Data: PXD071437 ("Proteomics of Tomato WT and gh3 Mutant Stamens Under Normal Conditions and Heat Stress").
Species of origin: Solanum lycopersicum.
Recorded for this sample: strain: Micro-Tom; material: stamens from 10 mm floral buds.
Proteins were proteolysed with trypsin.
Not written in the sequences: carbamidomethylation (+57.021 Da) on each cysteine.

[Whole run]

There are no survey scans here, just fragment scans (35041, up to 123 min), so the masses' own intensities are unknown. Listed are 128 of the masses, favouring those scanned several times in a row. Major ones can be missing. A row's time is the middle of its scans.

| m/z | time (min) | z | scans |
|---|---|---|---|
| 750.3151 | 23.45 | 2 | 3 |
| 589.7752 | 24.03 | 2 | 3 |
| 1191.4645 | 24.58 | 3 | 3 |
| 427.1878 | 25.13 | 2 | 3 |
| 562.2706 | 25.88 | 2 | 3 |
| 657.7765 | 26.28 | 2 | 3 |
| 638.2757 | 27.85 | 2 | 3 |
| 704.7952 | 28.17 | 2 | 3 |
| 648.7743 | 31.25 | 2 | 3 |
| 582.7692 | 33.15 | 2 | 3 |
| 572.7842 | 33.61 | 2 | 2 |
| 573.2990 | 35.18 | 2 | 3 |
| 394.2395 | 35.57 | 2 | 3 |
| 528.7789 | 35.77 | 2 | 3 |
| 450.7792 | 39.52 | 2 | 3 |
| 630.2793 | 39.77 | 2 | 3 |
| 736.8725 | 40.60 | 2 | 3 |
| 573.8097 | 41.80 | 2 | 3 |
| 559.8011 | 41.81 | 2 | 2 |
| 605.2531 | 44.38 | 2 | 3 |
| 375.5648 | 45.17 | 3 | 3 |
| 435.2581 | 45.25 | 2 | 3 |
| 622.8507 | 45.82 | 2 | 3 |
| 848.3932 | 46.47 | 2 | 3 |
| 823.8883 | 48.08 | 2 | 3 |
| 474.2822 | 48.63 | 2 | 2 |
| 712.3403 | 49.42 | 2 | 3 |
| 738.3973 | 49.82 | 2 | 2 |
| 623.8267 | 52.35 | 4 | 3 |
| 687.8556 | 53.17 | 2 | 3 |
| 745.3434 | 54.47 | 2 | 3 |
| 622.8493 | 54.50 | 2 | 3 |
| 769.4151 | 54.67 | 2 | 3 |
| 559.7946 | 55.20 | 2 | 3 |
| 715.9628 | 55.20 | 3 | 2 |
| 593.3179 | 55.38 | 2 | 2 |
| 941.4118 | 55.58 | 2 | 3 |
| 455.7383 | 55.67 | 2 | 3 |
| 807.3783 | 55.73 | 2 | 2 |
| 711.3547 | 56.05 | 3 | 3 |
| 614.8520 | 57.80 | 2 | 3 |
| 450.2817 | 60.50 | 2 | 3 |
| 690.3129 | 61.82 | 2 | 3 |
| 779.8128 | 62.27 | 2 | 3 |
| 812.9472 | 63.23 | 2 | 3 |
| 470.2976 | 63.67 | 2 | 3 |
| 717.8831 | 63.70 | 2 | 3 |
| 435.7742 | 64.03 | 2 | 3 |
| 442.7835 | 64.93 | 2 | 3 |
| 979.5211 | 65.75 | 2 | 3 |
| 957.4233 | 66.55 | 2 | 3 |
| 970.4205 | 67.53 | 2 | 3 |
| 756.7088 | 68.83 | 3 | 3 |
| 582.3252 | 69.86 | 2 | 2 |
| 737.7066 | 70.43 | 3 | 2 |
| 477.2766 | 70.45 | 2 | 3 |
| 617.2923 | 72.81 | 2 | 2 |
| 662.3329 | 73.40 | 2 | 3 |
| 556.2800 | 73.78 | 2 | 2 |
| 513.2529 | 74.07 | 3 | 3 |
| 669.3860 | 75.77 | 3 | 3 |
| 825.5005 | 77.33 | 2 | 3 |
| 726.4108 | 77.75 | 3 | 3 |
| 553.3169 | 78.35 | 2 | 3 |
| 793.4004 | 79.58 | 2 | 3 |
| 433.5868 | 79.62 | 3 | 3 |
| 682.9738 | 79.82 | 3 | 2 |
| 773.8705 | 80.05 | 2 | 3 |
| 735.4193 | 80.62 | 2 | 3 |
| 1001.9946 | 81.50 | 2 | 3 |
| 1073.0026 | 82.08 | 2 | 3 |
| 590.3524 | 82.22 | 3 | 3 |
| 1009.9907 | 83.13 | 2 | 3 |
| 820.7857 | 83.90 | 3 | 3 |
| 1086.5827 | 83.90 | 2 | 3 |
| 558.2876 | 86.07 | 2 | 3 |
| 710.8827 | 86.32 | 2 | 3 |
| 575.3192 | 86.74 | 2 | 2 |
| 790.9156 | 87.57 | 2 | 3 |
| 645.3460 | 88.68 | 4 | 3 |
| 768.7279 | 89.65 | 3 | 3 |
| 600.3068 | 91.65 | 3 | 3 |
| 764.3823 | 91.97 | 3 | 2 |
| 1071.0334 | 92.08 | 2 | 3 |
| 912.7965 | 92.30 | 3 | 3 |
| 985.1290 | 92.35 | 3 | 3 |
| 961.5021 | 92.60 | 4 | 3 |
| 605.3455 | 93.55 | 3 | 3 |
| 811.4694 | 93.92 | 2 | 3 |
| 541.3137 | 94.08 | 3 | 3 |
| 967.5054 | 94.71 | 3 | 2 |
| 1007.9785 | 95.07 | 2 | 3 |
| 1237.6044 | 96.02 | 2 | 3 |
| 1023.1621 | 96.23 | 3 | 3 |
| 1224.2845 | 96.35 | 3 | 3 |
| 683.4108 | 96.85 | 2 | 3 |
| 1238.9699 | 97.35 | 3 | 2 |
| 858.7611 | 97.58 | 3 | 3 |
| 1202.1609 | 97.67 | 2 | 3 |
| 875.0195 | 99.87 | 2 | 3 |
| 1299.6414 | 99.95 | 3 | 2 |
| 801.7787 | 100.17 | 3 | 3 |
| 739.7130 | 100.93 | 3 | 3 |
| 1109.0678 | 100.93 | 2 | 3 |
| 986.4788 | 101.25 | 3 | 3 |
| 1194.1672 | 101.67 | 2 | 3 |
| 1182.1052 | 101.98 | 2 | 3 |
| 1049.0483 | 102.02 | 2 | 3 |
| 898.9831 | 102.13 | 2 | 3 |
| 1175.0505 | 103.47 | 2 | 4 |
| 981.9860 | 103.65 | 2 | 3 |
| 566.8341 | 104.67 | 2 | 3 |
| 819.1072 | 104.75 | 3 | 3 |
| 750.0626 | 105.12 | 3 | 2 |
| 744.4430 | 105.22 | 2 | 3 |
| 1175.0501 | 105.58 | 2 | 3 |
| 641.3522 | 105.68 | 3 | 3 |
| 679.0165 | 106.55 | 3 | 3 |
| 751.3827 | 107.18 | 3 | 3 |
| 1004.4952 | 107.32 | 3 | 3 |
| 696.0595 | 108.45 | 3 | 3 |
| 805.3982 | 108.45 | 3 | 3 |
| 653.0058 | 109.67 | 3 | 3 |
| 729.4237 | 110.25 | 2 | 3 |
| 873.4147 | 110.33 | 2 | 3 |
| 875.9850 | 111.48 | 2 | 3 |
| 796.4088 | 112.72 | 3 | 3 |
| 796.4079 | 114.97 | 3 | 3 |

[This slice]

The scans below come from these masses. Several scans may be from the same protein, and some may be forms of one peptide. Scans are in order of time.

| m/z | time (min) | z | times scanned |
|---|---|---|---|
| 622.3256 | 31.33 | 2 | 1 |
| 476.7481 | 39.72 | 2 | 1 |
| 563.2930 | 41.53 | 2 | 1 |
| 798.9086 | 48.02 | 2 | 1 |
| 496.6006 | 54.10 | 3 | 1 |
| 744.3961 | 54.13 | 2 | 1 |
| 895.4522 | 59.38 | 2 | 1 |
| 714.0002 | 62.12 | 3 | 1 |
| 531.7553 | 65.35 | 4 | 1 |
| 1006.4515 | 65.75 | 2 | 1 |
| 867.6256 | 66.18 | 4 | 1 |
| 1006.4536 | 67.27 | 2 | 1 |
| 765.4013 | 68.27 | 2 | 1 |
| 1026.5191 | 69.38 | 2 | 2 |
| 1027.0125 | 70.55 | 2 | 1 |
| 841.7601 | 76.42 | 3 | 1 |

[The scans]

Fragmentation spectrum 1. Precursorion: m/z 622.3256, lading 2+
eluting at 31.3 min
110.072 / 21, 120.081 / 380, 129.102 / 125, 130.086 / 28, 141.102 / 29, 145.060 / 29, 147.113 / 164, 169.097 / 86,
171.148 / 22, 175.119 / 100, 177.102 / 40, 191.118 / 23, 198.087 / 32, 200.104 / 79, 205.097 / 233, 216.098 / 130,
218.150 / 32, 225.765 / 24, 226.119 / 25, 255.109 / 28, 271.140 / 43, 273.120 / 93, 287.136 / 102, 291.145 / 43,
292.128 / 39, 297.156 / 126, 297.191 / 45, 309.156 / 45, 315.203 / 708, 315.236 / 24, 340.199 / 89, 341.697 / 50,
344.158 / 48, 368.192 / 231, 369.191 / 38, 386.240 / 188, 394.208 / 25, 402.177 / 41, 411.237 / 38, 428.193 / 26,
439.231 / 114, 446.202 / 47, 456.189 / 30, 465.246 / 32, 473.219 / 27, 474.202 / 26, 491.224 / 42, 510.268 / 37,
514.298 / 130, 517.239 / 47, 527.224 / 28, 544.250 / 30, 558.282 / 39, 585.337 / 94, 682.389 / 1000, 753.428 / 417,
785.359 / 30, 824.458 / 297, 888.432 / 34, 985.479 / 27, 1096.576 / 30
Match: FGSQAAPAGAAPAK
Confidence: secure
Alternative assignments: nothing close
From: Translation elongation factor EF1B beta/delta subunit guanine nucleotide exchange domain-containing protein (A0A3Q7JQE3)
Marked peaks: {"682.389": "y8", "315.203": "y3", "753.428": "y9", "120.081": "imm(F)", "824.458": "y10", "205.097": "b2", "368.192": "int. QAAP", "386.240": "y4", "147.113": "y1", "216.098": "int. SQ", "514.298": "y6", "297.156": "int. APAG", "129.102": "y1-H2O", "287.136": "int. SQA", "585.337": "y7", "273.120": "int. GSQ", "169.097": "int. AP", "200.104": "int. QA", "341.697": "y8(2+)", "344.158": "int. GSQA", "297.191": "y3-H2O", "271.140": "int. QAA", "491.224": "b5", "402.177": "b4-H2O", "177.102": "a2", "292.128": "b3", "465.246": "int. PAGAAP", "218.150": "y2", "198.087": "int. SQ-H2O", "1096.576": "y13", "544.250": "b6-H2O", "141.102": "int. AP-CO", "145.060": "int. GS", "130.086": "y1-NH3", "255.109": "int. GSQ-H2O", "473.219": "b5-H2O", "474.202": "b5-NH3", "226.119": "int. PAG"}

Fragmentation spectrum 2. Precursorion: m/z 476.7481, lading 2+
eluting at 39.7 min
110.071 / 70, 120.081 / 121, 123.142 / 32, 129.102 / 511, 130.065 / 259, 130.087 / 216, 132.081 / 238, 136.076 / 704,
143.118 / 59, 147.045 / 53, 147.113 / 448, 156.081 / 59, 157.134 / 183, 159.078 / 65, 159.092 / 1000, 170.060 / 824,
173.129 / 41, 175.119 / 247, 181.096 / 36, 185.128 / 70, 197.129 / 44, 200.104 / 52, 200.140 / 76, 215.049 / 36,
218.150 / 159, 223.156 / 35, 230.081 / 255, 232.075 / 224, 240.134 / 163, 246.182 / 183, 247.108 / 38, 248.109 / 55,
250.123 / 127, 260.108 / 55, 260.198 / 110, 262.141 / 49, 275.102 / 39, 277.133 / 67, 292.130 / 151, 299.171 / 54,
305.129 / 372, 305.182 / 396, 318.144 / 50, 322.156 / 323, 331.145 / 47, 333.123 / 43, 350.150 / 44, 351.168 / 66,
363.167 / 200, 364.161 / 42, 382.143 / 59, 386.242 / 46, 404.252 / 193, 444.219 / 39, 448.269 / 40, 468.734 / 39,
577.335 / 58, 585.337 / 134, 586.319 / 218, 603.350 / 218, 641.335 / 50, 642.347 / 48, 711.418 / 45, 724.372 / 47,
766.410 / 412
Match: WYQAVSAK
Confidence: secure
Alternative assignments: nothing close
From: Translation elongation factor EF1B beta/delta subunit guanine nucleotide exchange domain-containing protein (A0A3Q7JQE3)
Marked peaks: {"159.092": "imm(W)", "136.076": "imm(Y)", "129.102": "y1-H2O", "147.113": "y1", "766.410": "y7", "305.182": "y3", "322.156": "a2", "586.319": "y6-NH3", "603.350": "y6", "130.087": "y1-NH3", "363.167": "int. YQA", "404.252": "y4", "218.150": "y2", "292.130": "int. YQ", "585.337": "y6-H2O", "200.140": "y2-H2O", "159.078": "int. SA", "299.171": "int. QAV", "200.104": "int. QA", "386.242": "y4-H2O", "350.150": "b2"}

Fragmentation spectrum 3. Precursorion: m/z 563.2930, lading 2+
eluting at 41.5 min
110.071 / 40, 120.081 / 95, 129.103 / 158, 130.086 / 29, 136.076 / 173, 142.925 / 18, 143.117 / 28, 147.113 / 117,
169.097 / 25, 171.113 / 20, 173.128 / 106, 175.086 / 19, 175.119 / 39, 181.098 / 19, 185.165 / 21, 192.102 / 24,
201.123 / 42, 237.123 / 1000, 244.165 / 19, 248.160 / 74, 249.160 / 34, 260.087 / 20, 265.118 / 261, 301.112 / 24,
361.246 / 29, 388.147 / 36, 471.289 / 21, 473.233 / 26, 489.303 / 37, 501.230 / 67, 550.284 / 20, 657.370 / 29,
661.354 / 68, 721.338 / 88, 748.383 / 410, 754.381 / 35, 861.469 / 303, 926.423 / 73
Match: TYISGDQLTK
Confidence: secure
Alternative assignments: nothing close
From: Translation elongation factor EF1B beta/delta subunit guanine nucleotide exchange domain-containing protein (A0A3Q7JQE3)
Marked peaks: {"237.123": "a2", "748.383": "y7", "861.469": "y8", "265.118": "b2", "136.076": "imm(Y)", "129.103": "y1-H2O", "147.113": "y1", "173.128": "int. IS-CO", "248.160": "y2", "661.354": "y6", "201.123": "int. IS", "489.303": "y4", "388.147": "int. SGDQ", "361.246": "y3", "130.086": "y1-NH3", "301.112": "int. GDQ", "471.289": "y4-H2O", "260.087": "int. SGD"}

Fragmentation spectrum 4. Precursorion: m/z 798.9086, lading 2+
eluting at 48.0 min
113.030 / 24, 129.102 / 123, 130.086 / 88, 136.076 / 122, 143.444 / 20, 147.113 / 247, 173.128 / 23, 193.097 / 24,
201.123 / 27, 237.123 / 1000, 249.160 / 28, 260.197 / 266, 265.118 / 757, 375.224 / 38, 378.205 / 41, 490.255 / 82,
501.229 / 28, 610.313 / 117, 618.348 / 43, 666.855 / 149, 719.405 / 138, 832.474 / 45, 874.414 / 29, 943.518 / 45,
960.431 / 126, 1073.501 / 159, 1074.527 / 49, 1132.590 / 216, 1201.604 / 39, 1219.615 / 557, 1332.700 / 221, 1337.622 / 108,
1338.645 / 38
Relative to scan 3, the neutral mass is about 471.23 Da heavier. Shared peaks include scan 3's b2 and y1. Shifted by that mass: scan 3's y3 to 832.474 (y7 here), y6 to 1132.590 (y10 here), y7 to 1219.615 (y11 here), y8 to 1332.700 (y12 here).
Match: TYISGDQLTKDDIK
Confidence: secure
Alternative assignments: nothing close
From: Translation elongation factor EF1B beta/delta subunit guanine nucleotide exchange domain-containing protein (A0A3Q7JQE3)
Marked peaks: {"237.123": "a2", "265.118": "b2", "1219.615": "y11", "260.197": "y2", "147.113": "y1", "1332.700": "y12", "1132.590": "y10", "666.855": "y12(2+)", "129.102": "y1-H2O", "136.076": "imm(Y)", "610.313": "y11(2+)", "1337.622": "b12", "130.086": "y1-NH3", "490.255": "y4", "832.474": "y7", "943.518": "y8-NH3", "618.348": "y5", "378.205": "b3", "1201.604": "y11-H2O", "375.224": "y3", "201.123": "int. IS", "173.128": "int. IS-CO"}

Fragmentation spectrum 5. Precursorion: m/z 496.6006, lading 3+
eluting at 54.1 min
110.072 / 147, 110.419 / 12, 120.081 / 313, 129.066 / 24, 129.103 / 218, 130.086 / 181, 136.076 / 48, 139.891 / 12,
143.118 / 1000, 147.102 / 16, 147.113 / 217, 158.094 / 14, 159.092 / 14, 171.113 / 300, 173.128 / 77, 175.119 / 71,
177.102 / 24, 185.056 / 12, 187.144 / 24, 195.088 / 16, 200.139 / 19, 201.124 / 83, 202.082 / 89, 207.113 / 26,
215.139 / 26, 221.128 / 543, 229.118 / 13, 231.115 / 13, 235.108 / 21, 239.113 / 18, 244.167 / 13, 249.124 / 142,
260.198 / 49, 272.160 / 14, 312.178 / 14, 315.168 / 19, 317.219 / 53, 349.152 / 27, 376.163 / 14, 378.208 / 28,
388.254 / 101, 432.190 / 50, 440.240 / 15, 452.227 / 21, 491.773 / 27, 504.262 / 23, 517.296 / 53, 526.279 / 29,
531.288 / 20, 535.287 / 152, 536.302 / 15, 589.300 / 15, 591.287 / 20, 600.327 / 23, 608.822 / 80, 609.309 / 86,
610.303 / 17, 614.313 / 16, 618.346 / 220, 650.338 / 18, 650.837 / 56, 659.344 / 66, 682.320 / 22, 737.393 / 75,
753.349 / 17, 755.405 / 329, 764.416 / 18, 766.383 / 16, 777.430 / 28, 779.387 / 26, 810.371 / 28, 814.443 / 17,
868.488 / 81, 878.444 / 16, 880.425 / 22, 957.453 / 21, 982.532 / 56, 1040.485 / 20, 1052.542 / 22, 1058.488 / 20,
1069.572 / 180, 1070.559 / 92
Match: AVTFSNLHTEAGLK
Confidence: secure
Alternative assignments: nothing close
From: Translation elongation factor EF1B beta/delta subunit guanine nucleotide exchange domain-containing protein (A0A3Q7JQE3)
Marked peaks: {"143.118": "a2", "221.128": "int. TF-CO", "755.405": "y7", "120.081": "imm(F)", "171.113": "b2", "618.346": "y6", "129.103": "y1-H2O", "147.113": "y1", "130.086": "y1-NH3", "1069.572": "y10", "535.287": "y10(2+)", "110.072": "imm(H)", "249.124": "int. TF", "388.254": "y4", "202.082": "int. SN", "201.124": "int. VT", "868.488": "y8", "608.822": "y11(2+)", "173.128": "int. VT-CO", "737.393": "y7-H2O", "659.344": "y12(2+)", "650.837": "y12-NH3(2+)", "982.532": "y9", "517.296": "y5", "317.219": "y3", "260.198": "y2", "526.279": "y10-H2O(2+)", "378.208": "y7(2+)", "349.152": "int. FSN", "491.773": "y9(2+)", "207.113": "int. FS-CO", "129.066": "int. AG", "1052.542": "y10-NH3", "235.108": "int. FS", "452.227": "int. SNLH", "315.168": "int. SNL", "239.113": "int. HT", "650.338": "y12-H2O(2+)", "272.160": "b3", "231.115": "int. TF-H2O", "244.167": "a3"}

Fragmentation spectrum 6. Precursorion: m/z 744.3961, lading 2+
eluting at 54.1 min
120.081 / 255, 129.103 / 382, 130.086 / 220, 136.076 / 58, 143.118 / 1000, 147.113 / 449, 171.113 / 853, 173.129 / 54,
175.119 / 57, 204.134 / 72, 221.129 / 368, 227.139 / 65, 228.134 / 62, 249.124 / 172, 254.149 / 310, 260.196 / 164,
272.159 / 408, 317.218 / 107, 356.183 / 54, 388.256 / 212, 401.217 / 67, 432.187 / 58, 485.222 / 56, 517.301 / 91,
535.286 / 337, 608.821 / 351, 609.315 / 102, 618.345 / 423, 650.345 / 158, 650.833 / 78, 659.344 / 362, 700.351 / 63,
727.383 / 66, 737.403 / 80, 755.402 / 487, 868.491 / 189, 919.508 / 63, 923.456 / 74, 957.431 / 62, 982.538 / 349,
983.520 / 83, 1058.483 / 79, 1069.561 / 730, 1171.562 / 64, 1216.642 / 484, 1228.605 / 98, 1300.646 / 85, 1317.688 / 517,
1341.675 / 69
The same neutral mass as scan 5, at another charge and at about the same time. Recurring here: scan 5's y6, y7, y8, y9, y10, y10(2+), y11(2+) and y12(2+).
Match: AVTFSNLHTEAGLK
Confidence: secure
Alternative assignments: nothing close
From: Translation elongation factor EF1B beta/delta subunit guanine nucleotide exchange domain-containing protein (A0A3Q7JQE3)
Marked peaks: {"143.118": "a2", "171.113": "b2", "1069.561": "y10", "1317.688": "y12", "755.402": "y7", "1216.642": "y11", "147.113": "y1", "618.345": "y6", "272.159": "b3", "129.103": "y1-H2O", "221.129": "int. TF-CO", "659.344": "y12(2+)", "608.821": "y11(2+)", "982.538": "y9", "535.286": "y10(2+)", "254.149": "b3-H2O", "120.081": "imm(F)", "130.086": "y1-NH3", "388.256": "y4", "868.491": "y8", "249.124": "int. TF", "260.196": "y2", "650.345": "y12-H2O(2+)", "317.218": "y3", "1228.605": "b12", "517.301": "y5", "1300.646": "y12-NH3", "737.403": "y7-H2O", "650.833": "y12-NH3(2+)", "1341.675": "b13", "401.217": "b4-H2O", "1171.562": "b11", "700.351": "y13-NH3(2+)", "228.134": "int. NL"}

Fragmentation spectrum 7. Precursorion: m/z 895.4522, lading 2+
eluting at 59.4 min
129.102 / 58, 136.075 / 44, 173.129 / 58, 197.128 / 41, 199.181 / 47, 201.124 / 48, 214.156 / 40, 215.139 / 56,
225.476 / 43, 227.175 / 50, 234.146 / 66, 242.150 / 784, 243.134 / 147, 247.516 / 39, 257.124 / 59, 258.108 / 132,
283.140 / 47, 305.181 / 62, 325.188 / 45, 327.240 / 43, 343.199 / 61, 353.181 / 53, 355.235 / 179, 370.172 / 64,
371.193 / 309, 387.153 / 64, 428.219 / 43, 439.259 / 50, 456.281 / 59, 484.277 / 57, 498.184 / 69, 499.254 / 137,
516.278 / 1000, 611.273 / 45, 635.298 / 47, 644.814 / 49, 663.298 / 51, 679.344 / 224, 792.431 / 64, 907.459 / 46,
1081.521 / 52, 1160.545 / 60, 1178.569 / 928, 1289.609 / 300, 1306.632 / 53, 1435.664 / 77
Match: GAILEQPSSDLYPNASK
Confidence: secure
Alternative assignments: nothing close
From: Translation elongation factor EF1B beta/delta subunit guanine nucleotide exchange domain-containing protein (A0A3Q7JQE3)
Marked peaks: {"516.278": "y5", "1178.569": "y11", "242.150": "b3", "371.193": "int. LEQ", "1289.609": "y12-NH3", "679.344": "y6", "355.235": "b4", "243.134": "int. LE", "499.254": "y5-NH3", "258.108": "int. EQ", "1435.664": "y13", "234.146": "y2", "792.431": "y7", "387.153": "int. PSSD", "370.172": "int. PNAS", "305.181": "y3", "1160.545": "y11-H2O", "456.281": "a5", "129.102": "y1-H2O", "484.277": "b5", "215.139": "int. LE-CO", "353.181": "int. LEQ-H2O", "1306.632": "y12", "1081.521": "y10", "663.298": "int. PSSDLY", "227.175": "int. IL", "644.814": "y12-H2O(2+)", "199.181": "int. IL-CO", "283.140": "int. PNA", "907.459": "y8", "136.075": "imm(Y)", "327.240": "a4", "214.156": "a3"}

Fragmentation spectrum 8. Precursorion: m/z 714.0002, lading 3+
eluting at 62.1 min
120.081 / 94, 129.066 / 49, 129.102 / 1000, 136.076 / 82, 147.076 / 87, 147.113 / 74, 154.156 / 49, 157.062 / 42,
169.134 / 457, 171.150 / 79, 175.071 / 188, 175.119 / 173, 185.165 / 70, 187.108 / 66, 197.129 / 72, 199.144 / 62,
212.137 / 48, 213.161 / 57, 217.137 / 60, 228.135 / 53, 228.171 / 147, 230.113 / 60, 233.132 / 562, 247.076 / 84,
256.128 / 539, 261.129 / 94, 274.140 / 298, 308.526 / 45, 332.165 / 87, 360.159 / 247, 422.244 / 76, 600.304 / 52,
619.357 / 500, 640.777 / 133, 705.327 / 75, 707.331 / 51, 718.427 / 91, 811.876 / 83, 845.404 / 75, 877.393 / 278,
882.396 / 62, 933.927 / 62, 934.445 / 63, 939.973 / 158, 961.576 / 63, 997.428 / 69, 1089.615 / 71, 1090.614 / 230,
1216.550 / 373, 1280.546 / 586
Match: SSVLMDVKPWDDETDM(+15.99)KK
Confidence: secure
Alternative assignments: nothing close
From: Translation elongation factor EF1B beta/delta subunit guanine nucleotide exchange domain-containing protein (A0A3Q7JQE3)
Marked peaks: {"129.102": "y1-H2O", "1280.546": "y10", "256.128": "b3-H2O", "1216.550": "y10-CH4SO", "274.140": "b3", "877.393": "y14(2+)", "360.159": "int. LMD", "175.071": "b2", "640.777": "y10(2+)", "147.076": "a2", "811.876": "y13(2+)", "422.244": "y3", "147.113": "y1", "933.927": "y15(2+)", "882.396": "y7", "157.062": "b2-H2O"}

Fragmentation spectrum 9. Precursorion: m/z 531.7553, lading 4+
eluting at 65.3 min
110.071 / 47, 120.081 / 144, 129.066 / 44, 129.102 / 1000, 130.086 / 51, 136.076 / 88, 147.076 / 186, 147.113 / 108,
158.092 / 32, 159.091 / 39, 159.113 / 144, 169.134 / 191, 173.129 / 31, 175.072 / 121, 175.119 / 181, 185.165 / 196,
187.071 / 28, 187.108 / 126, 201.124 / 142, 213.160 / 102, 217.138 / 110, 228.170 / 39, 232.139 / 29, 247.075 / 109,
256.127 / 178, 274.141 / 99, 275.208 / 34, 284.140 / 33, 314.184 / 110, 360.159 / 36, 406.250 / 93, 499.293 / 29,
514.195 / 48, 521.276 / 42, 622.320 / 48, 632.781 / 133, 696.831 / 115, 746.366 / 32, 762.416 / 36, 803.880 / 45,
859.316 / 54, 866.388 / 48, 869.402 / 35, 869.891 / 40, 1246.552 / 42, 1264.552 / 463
Compared with scan 8, this peptide measures about 15.99 Da lighter. Shared peaks include scan 8's b2, b3 and y1. Moved by the same mass, divided by the ion's charge: that scan's y3 to 406.250, y10 to 1264.552, y10(2+) to 632.781, y13(2+) to 803.880, y14(2+) to 869.402.
Match: SSVLMDVKPWDDETDMKK
Confidence: secure
Alternative assignments: nothing close
From: Translation elongation factor EF1B beta/delta subunit guanine nucleotide exchange domain-containing protein (A0A3Q7JQE3)
Marked peaks: {"129.102": "y1-H2O", "1264.552": "y10", "147.076": "a2", "256.127": "b3-H2O", "632.781": "y10(2+)", "175.072": "b2", "696.831": "y11(2+)", "147.113": "y1", "274.141": "b3", "406.250": "y3", "130.086": "y1-NH3", "866.388": "y7", "514.195": "int. PWDD", "622.320": "y5", "803.880": "y13(2+)", "521.276": "y4", "1246.552": "y10-H2O", "159.091": "imm(W)", "360.159": "int. LMD", "869.402": "y14(2+)", "275.208": "y2", "746.366": "y12(2+)"}

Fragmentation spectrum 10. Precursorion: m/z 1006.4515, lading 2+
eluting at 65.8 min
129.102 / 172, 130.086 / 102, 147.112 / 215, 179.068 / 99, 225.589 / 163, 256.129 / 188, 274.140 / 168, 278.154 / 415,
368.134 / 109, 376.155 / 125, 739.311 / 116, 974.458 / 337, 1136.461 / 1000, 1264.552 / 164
Match: SSVLM(+15.99)DVKPWDDETDMK
Confidence: probable
Alternative assignments: nothing close
From: Translation elongation factor EF1B beta/delta subunit guanine nucleotide exchange domain-containing protein (A0A3Q7JQE3)
Marked peaks: {"1136.461": "y9", "278.154": "y2", "974.458": "precursor-CH4SO(2+)", "147.112": "y1", "256.129": "b3-H2O", "129.102": "y1-H2O", "274.140": "b3", "1264.552": "y10", "376.155": "y3-NH3", "130.086": "y1-NH3"}

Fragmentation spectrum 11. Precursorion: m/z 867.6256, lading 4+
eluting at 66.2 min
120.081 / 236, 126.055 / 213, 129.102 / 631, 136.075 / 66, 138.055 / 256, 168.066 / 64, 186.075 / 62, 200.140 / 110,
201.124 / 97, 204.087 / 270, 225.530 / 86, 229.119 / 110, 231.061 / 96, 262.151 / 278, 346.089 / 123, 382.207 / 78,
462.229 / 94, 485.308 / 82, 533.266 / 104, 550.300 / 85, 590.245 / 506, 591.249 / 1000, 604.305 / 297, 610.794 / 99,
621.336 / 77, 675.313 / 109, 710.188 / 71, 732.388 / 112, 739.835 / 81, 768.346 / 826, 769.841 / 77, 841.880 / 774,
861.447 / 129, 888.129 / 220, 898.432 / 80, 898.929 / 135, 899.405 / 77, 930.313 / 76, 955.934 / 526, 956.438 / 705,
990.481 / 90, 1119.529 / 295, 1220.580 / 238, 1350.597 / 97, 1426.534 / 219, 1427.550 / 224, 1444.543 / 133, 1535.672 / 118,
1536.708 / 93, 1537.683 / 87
Match: EAAKPAADDDDN(+0.98)DDIDLFGEETEEEKAAAESR
Confidence: favoured
Alternative assignments: EAAKPAADDDDNDDIDLFGEETEEEKAAAESR with an M+1 precursor - outside chance
The 1 Da shift has two readings: isotope or deamidation.
From: Translation elongation factor EF1B beta/delta subunit guanine nucleotide exchange domain-containing protein (A0A3Q7JQE3)
Marked peaks for the first candidate: {"768.346": "y14(2+)", "841.880": "y15(2+)", "956.438": "y17(2+) isotope", "955.934": "y17(2+)", "604.305": "y6", "1119.529": "y10", "262.151": "y2", "1220.580": "y11", "120.081": "imm(F)", "1427.550": "b14-H2O isotope", "1426.534": "b14-H2O", "898.929": "y16(2+) isotope", "1444.543": "b14", "861.447": "y8", "346.089": "int. DDD", "1535.672": "y14", "732.388": "y7", "229.119": "int. DI", "200.140": "int. AK", "675.313": "y12(2+)", "533.266": "y5", "610.794": "y11(2+)", "201.124": "int. DI-CO", "231.061": "int. DD", "462.229": "y4", "990.481": "y9", "550.300": "b6-H2O", "739.835": "y13(2+)", "898.432": "y16(2+)", "382.207": "b4-H2O", "621.336": "b7-H2O"}

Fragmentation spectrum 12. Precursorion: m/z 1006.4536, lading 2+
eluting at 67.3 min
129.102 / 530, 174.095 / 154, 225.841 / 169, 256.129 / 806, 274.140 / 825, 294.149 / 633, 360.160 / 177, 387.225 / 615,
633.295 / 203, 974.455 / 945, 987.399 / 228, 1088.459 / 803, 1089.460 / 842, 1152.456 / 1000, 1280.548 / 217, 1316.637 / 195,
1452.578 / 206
Compared with scan 8, the neutral mass is about 128.09 Da lighter. Shared peaks include scan 8's b3. Moved by the same mass: scan 8's y3 to 294.149 (y2 here), y10 to 1152.456 (y9 here).
Match: SSVLMDVKPWDDETDM(+15.99)K
Confidence: probable
Alternative assignments: nothing close
From: Translation elongation factor EF1B beta/delta subunit guanine nucleotide exchange domain-containing protein (A0A3Q7JQE3)
Marked peaks: {"1152.456": "y9", "974.455": "precursor-CH4SO(2+)", "1089.460": "y9-CH4SO isotope", "274.140": "b3", "256.129": "b3-H2O", "1088.459": "y9-CH4SO", "294.149": "y2", "387.225": "b4", "129.102": "y1-H2O", "1280.548": "y10", "633.295": "b6", "360.160": "int. LMD"}

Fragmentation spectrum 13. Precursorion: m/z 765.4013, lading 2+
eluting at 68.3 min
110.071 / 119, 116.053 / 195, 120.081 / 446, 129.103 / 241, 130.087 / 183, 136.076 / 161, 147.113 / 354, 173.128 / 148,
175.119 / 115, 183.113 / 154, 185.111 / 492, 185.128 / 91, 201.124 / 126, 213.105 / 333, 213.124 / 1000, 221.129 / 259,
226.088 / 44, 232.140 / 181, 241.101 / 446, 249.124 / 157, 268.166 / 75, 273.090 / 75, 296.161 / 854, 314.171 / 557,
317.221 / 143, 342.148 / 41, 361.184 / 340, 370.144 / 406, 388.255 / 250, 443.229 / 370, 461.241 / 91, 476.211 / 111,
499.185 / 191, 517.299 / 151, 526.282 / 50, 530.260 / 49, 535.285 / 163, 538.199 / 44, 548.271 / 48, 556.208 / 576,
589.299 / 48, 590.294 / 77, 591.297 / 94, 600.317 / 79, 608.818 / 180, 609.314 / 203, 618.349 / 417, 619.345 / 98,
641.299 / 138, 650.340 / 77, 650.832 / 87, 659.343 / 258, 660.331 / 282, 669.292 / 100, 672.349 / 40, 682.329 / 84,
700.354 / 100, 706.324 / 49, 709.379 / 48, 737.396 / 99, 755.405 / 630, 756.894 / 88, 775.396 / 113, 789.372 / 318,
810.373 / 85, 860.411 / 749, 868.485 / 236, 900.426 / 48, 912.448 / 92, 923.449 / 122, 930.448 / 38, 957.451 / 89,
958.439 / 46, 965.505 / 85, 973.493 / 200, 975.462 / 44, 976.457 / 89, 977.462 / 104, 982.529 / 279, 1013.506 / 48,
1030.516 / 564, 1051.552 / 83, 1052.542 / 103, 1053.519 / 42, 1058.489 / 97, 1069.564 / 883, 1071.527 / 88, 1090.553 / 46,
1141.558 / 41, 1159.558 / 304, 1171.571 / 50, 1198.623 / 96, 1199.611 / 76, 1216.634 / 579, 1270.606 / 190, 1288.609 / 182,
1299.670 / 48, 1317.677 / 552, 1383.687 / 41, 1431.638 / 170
Against scan 5, the neutral mass is about 42.01 Da heavier. Recurring here: scan 5's y6, y7, y8, y9, y10, y10(2+), y11(2+) and y12(2+). Shifted by that mass: that scan's b2 to 213.124, b3 to 314.171.
Match: (+42.01)-AVTFSNLHTEAGLK
Confidence: secure
Alternative assignments: nothing close
From: Translation elongation factor EF1B beta/delta subunit guanine nucleotide exchange domain-containing protein (A0A3Q7JQE3)
Marked peaks: {"213.124": "b2", "1069.564": "y10", "296.161": "b3-H2O", "755.405": "y7", "1216.634": "y11", "314.171": "b3", "1317.677": "y12", "120.081": "imm(F)", "618.349": "y6", "443.229": "b4-H2O", "147.113": "y1", "982.529": "y9", "221.129": "int. TF-CO", "659.343": "y12(2+)", "388.255": "y4", "129.103": "y1-H2O", "868.485": "y8", "1270.606": "b12", "130.087": "y1-NH3", "608.818": "y11(2+)", "535.285": "y10(2+)", "249.124": "int. TF", "183.113": "int. VT-H2O", "517.299": "y5", "173.128": "int. VT-CO", "317.221": "y3", "201.124": "int. VT", "110.071": "imm(H)", "775.396": "b7", "1052.542": "y10-NH3", "737.396": "y7-H2O", "1198.623": "y11-H2O", "912.448": "b8", "185.128": "a2", "461.241": "b4", "756.894": "precursor-NH3(2+)", "650.832": "y12-NH3(2+)", "965.505": "y9-NH3", "1051.552": "y10-H2O", "650.340": "y12-H2O(2+)", "1199.611": "y11-NH3", "526.282": "y10-H2O(2+)", "530.260": "b5-H2O", "1299.670": "y12-H2O", "1013.506": "b9", "548.271": "b5", "1383.687": "b13"}

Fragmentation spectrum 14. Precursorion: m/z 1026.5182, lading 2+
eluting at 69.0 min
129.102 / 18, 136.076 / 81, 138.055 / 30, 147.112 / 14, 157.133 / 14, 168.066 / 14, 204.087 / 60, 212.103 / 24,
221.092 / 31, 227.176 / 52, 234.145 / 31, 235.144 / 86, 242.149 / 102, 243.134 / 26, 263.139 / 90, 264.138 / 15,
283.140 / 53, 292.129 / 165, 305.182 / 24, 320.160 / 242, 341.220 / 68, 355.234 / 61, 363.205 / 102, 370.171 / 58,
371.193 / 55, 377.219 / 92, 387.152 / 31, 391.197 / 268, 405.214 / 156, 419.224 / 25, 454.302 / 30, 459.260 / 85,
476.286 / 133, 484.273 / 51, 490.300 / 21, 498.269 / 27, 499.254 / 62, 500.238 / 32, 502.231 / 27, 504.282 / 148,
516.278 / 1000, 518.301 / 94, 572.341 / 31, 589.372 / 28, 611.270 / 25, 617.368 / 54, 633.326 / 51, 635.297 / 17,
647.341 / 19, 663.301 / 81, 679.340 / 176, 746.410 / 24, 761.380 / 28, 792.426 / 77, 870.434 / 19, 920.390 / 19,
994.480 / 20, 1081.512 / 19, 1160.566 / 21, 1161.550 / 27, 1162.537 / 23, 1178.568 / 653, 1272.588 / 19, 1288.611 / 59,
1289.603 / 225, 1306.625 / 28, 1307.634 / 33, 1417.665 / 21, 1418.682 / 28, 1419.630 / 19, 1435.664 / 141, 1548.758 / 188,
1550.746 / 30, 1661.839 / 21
Against scan 7, the neutral mass is about 262.13 Da heavier. Recurring here: that scan's y3, y5, y6, y7, y10, y11, y12 and y13. Moved by the same mass: that scan's b3 to 504.282 (b5 here), b4 to 617.368 (b6 here), b5 to 746.410 (b7 here).
Match: VYGAILEQPSSDLYPNASK
Confidence: secure
Alternative assignments: nothing close
From: Translation elongation factor EF1B beta/delta subunit guanine nucleotide exchange domain-containing protein (A0A3Q7JQE3)
Marked peaks: {"516.278": "y5", "1178.568": "y11", "391.197": "b4", "320.160": "b3", "1289.603": "y12-NH3", "1548.758": "y14", "679.340": "y6", "292.129": "int. YGA", "405.214": "int. YGAI", "504.282": "b5", "1435.664": "y13", "476.286": "a5", "242.149": "int. GAI", "363.205": "a4", "263.139": "b2", "235.144": "a2", "663.301": "int. PSSDLY", "136.076": "imm(Y)", "792.426": "y7", "499.254": "y5-NH3", "355.234": "int. GAIL", "1288.611": "y12-H2O", "370.171": "int. PNAS", "371.193": "int. LEQ", "617.368": "b6", "283.140": "int. PNA", "227.176": "int. IL", "484.273": "int. ILEQ", "1307.634": "y12 isotope", "500.238": "int. PSSDL", "234.145": "y2", "387.152": "int. PSSD", "221.092": "int. YG", "589.372": "a6", "1306.625": "y12", "1161.550": "y11-NH3", "498.269": "y5-H2O", "243.134": "int. LE", "419.224": "y4", "746.410": "b7", "305.182": "y3", "212.103": "int. PN", "1160.566": "y11-H2O", "1661.839": "y15", "1417.665": "y13-H2O", "994.480": "y9", "1081.512": "y10", "129.102": "y1-H2O", "147.112": "y1"}

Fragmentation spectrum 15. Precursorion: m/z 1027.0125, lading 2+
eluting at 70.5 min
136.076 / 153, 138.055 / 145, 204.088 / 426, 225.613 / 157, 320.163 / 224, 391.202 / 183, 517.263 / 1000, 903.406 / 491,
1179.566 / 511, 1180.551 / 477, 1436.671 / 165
Against scan 14, this peptide measures about 0.99 Da heavier. Shared peaks include that scan's b3 and b4. Shifted by that mass: that scan's y5 to 517.263, y11 to 1179.566, y13 to 1436.671.
Match: VYGAILEQPSSDLYPN(+0.98)ASK
Confidence: favoured
Alternative assignments: nothing close
From: Translation elongation factor EF1B beta/delta subunit guanine nucleotide exchange domain-containing protein (A0A3Q7JQE3), if the peptide is right
Marked peaks: {"517.263": "y5", "1179.566": "y11", "320.163": "b3", "391.202": "b4", "1436.671": "y13", "136.076": "imm(Y)"}

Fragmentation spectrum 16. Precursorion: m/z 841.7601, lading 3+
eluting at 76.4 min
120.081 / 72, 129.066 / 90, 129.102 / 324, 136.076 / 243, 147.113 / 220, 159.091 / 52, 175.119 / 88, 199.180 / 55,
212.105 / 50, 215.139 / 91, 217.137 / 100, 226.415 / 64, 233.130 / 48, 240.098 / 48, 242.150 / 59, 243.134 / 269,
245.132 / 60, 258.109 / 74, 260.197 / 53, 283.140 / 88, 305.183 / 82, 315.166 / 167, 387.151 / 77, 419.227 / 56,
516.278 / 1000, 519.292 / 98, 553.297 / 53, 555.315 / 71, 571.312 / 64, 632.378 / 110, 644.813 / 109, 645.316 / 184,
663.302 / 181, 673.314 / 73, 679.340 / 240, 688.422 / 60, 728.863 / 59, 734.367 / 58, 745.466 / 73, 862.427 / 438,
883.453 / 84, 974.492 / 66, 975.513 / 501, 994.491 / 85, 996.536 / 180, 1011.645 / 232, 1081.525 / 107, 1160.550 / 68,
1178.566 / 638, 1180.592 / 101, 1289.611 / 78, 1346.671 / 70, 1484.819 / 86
Against scan 14, the neutral mass is about 471.24 Da heavier. The peaks in common include that scan's y1, y3, y4, y5, y6, y9, y10 and y11. Shifted by that mass: that scan's b2 to 734.367 (b6 here), b4 to 862.427 (b8 here), b5 to 975.513 (b9 here).
Match: DDIKVYGAILEQPSSDLYPNASK
Confidence: secure
Alternative assignments: nothing close
From: Translation elongation factor EF1B beta/delta subunit guanine nucleotide exchange domain-containing protein (A0A3Q7JQE3)
Marked peaks: {"516.278": "y5", "1178.566": "y11", "975.513": "b9", "862.427": "b8", "129.102": "y1-H2O", "243.134": "int. LE", "136.076": "imm(Y)", "679.340": "y6", "147.113": "y1", "645.316": "y12-NH3(2+)", "663.302": "int. PSSDLY", "644.813": "y12-H2O(2+)", "1081.525": "y10", "215.139": "int. LE-CO", "129.066": "int. GA", "283.140": "int. PNA", "994.491": "y9", "305.183": "y3", "1289.611": "y12-NH3", "387.151": "int. PSSD", "258.109": "int. EQ", "1160.550": "y11-H2O", "571.312": "b5", "242.150": "int. GAI", "734.367": "b6", "419.227": "y4", "553.297": "b5-H2O", "212.105": "int. PN", "240.098": "int. EQ-H2O"}

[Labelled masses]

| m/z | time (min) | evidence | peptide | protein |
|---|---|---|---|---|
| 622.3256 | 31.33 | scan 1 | FGSQAAPAGAAPAK | Translation elongation factor EF1B beta/delta subunit guanine nucleotide exchange domain-containing protein (A0A3Q7JQE3) |
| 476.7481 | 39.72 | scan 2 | WYQAVSAK | Translation elongation factor EF1B beta/delta subunit guanine nucleotide exchange domain-containing protein (A0A3Q7JQE3) |
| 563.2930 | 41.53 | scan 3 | TYISGDQLTK | Translation elongation factor EF1B beta/delta subunit guanine nucleotide exchange domain-containing protein (A0A3Q7JQE3) |
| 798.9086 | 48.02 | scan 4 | TYISGDQLTKDDIK | Translation elongation factor EF1B beta/delta subunit guanine nucleotide exchange domain-containing protein (A0A3Q7JQE3) |
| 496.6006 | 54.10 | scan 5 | AVTFSNLHTEAGLK | Translation elongation factor EF1B beta/delta subunit guanine nucleotide exchange domain-containing protein (A0A3Q7JQE3) |
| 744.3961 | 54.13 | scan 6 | AVTFSNLHTEAGLK | Translation elongation factor EF1B beta/delta subunit guanine nucleotide exchange domain-containing protein (A0A3Q7JQE3) |
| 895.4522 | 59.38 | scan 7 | GAILEQPSSDLYPNASK | Translation elongation factor EF1B beta/delta subunit guanine nucleotide exchange domain-containing protein (A0A3Q7JQE3) |
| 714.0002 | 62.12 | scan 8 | SSVLMDVKPWDDETDM(+15.99)KK | Translation elongation factor EF1B beta/delta subunit guanine nucleotide exchange domain-containing protein (A0A3Q7JQE3) |
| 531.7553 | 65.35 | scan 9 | SSVLMDVKPWDDETDMKK | Translation elongation factor EF1B beta/delta subunit guanine nucleotide exchange domain-containing protein (A0A3Q7JQE3) |
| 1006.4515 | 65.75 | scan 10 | SSVLM(+15.99)DVKPWDDETDMK | Translation elongation factor EF1B beta/delta subunit guanine nucleotide exchange domain-containing protein (A0A3Q7JQE3) |
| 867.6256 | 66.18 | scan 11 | EAAKPAADDDDN(+0.98)DDIDLFGEETEEEKAAAESR (uncertain) | Translation elongation factor EF1B beta/delta subunit guanine nucleotide exchange domain-containing protein (A0A3Q7JQE3) |
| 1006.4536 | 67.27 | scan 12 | SSVLMDVKPWDDETDM(+15.99)K | Translation elongation factor EF1B beta/delta subunit guanine nucleotide exchange domain-containing protein (A0A3Q7JQE3) |
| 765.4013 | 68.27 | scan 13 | (+42.01)-AVTFSNLHTEAGLK | Translation elongation factor EF1B beta/delta subunit guanine nucleotide exchange domain-containing protein (A0A3Q7JQE3) |
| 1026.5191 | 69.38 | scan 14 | VYGAILEQPSSDLYPNASK | Translation elongation factor EF1B beta/delta subunit guanine nucleotide exchange domain-containing protein (A0A3Q7JQE3) |
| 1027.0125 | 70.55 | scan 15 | VYGAILEQPSSDLYPN(+0.98)ASK (uncertain) | Translation elongation factor EF1B beta/delta subunit guanine nucleotide exchange domain-containing protein (A0A3Q7JQE3), if the peptide is right |
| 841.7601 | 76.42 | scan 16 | DDIKVYGAILEQPSSDLYPNASK | Translation elongation factor EF1B beta/delta subunit guanine nucleotide exchange domain-containing protein (A0A3Q7JQE3) |

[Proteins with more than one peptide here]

- Scans 1, 2, 3, 4, 5, 6, 7, 8, 9, 10, 11, 12, 13, 14 and 16: 11 peptides of Translation elongation factor EF1B beta/delta subunit guanine nucleotide exchange domain-containing protein (A0A3Q7JQE3). These scans cover residues 2-15, 25-65, 79-124 and 139-156 of its 227 residues. Scan 15 may belong here too.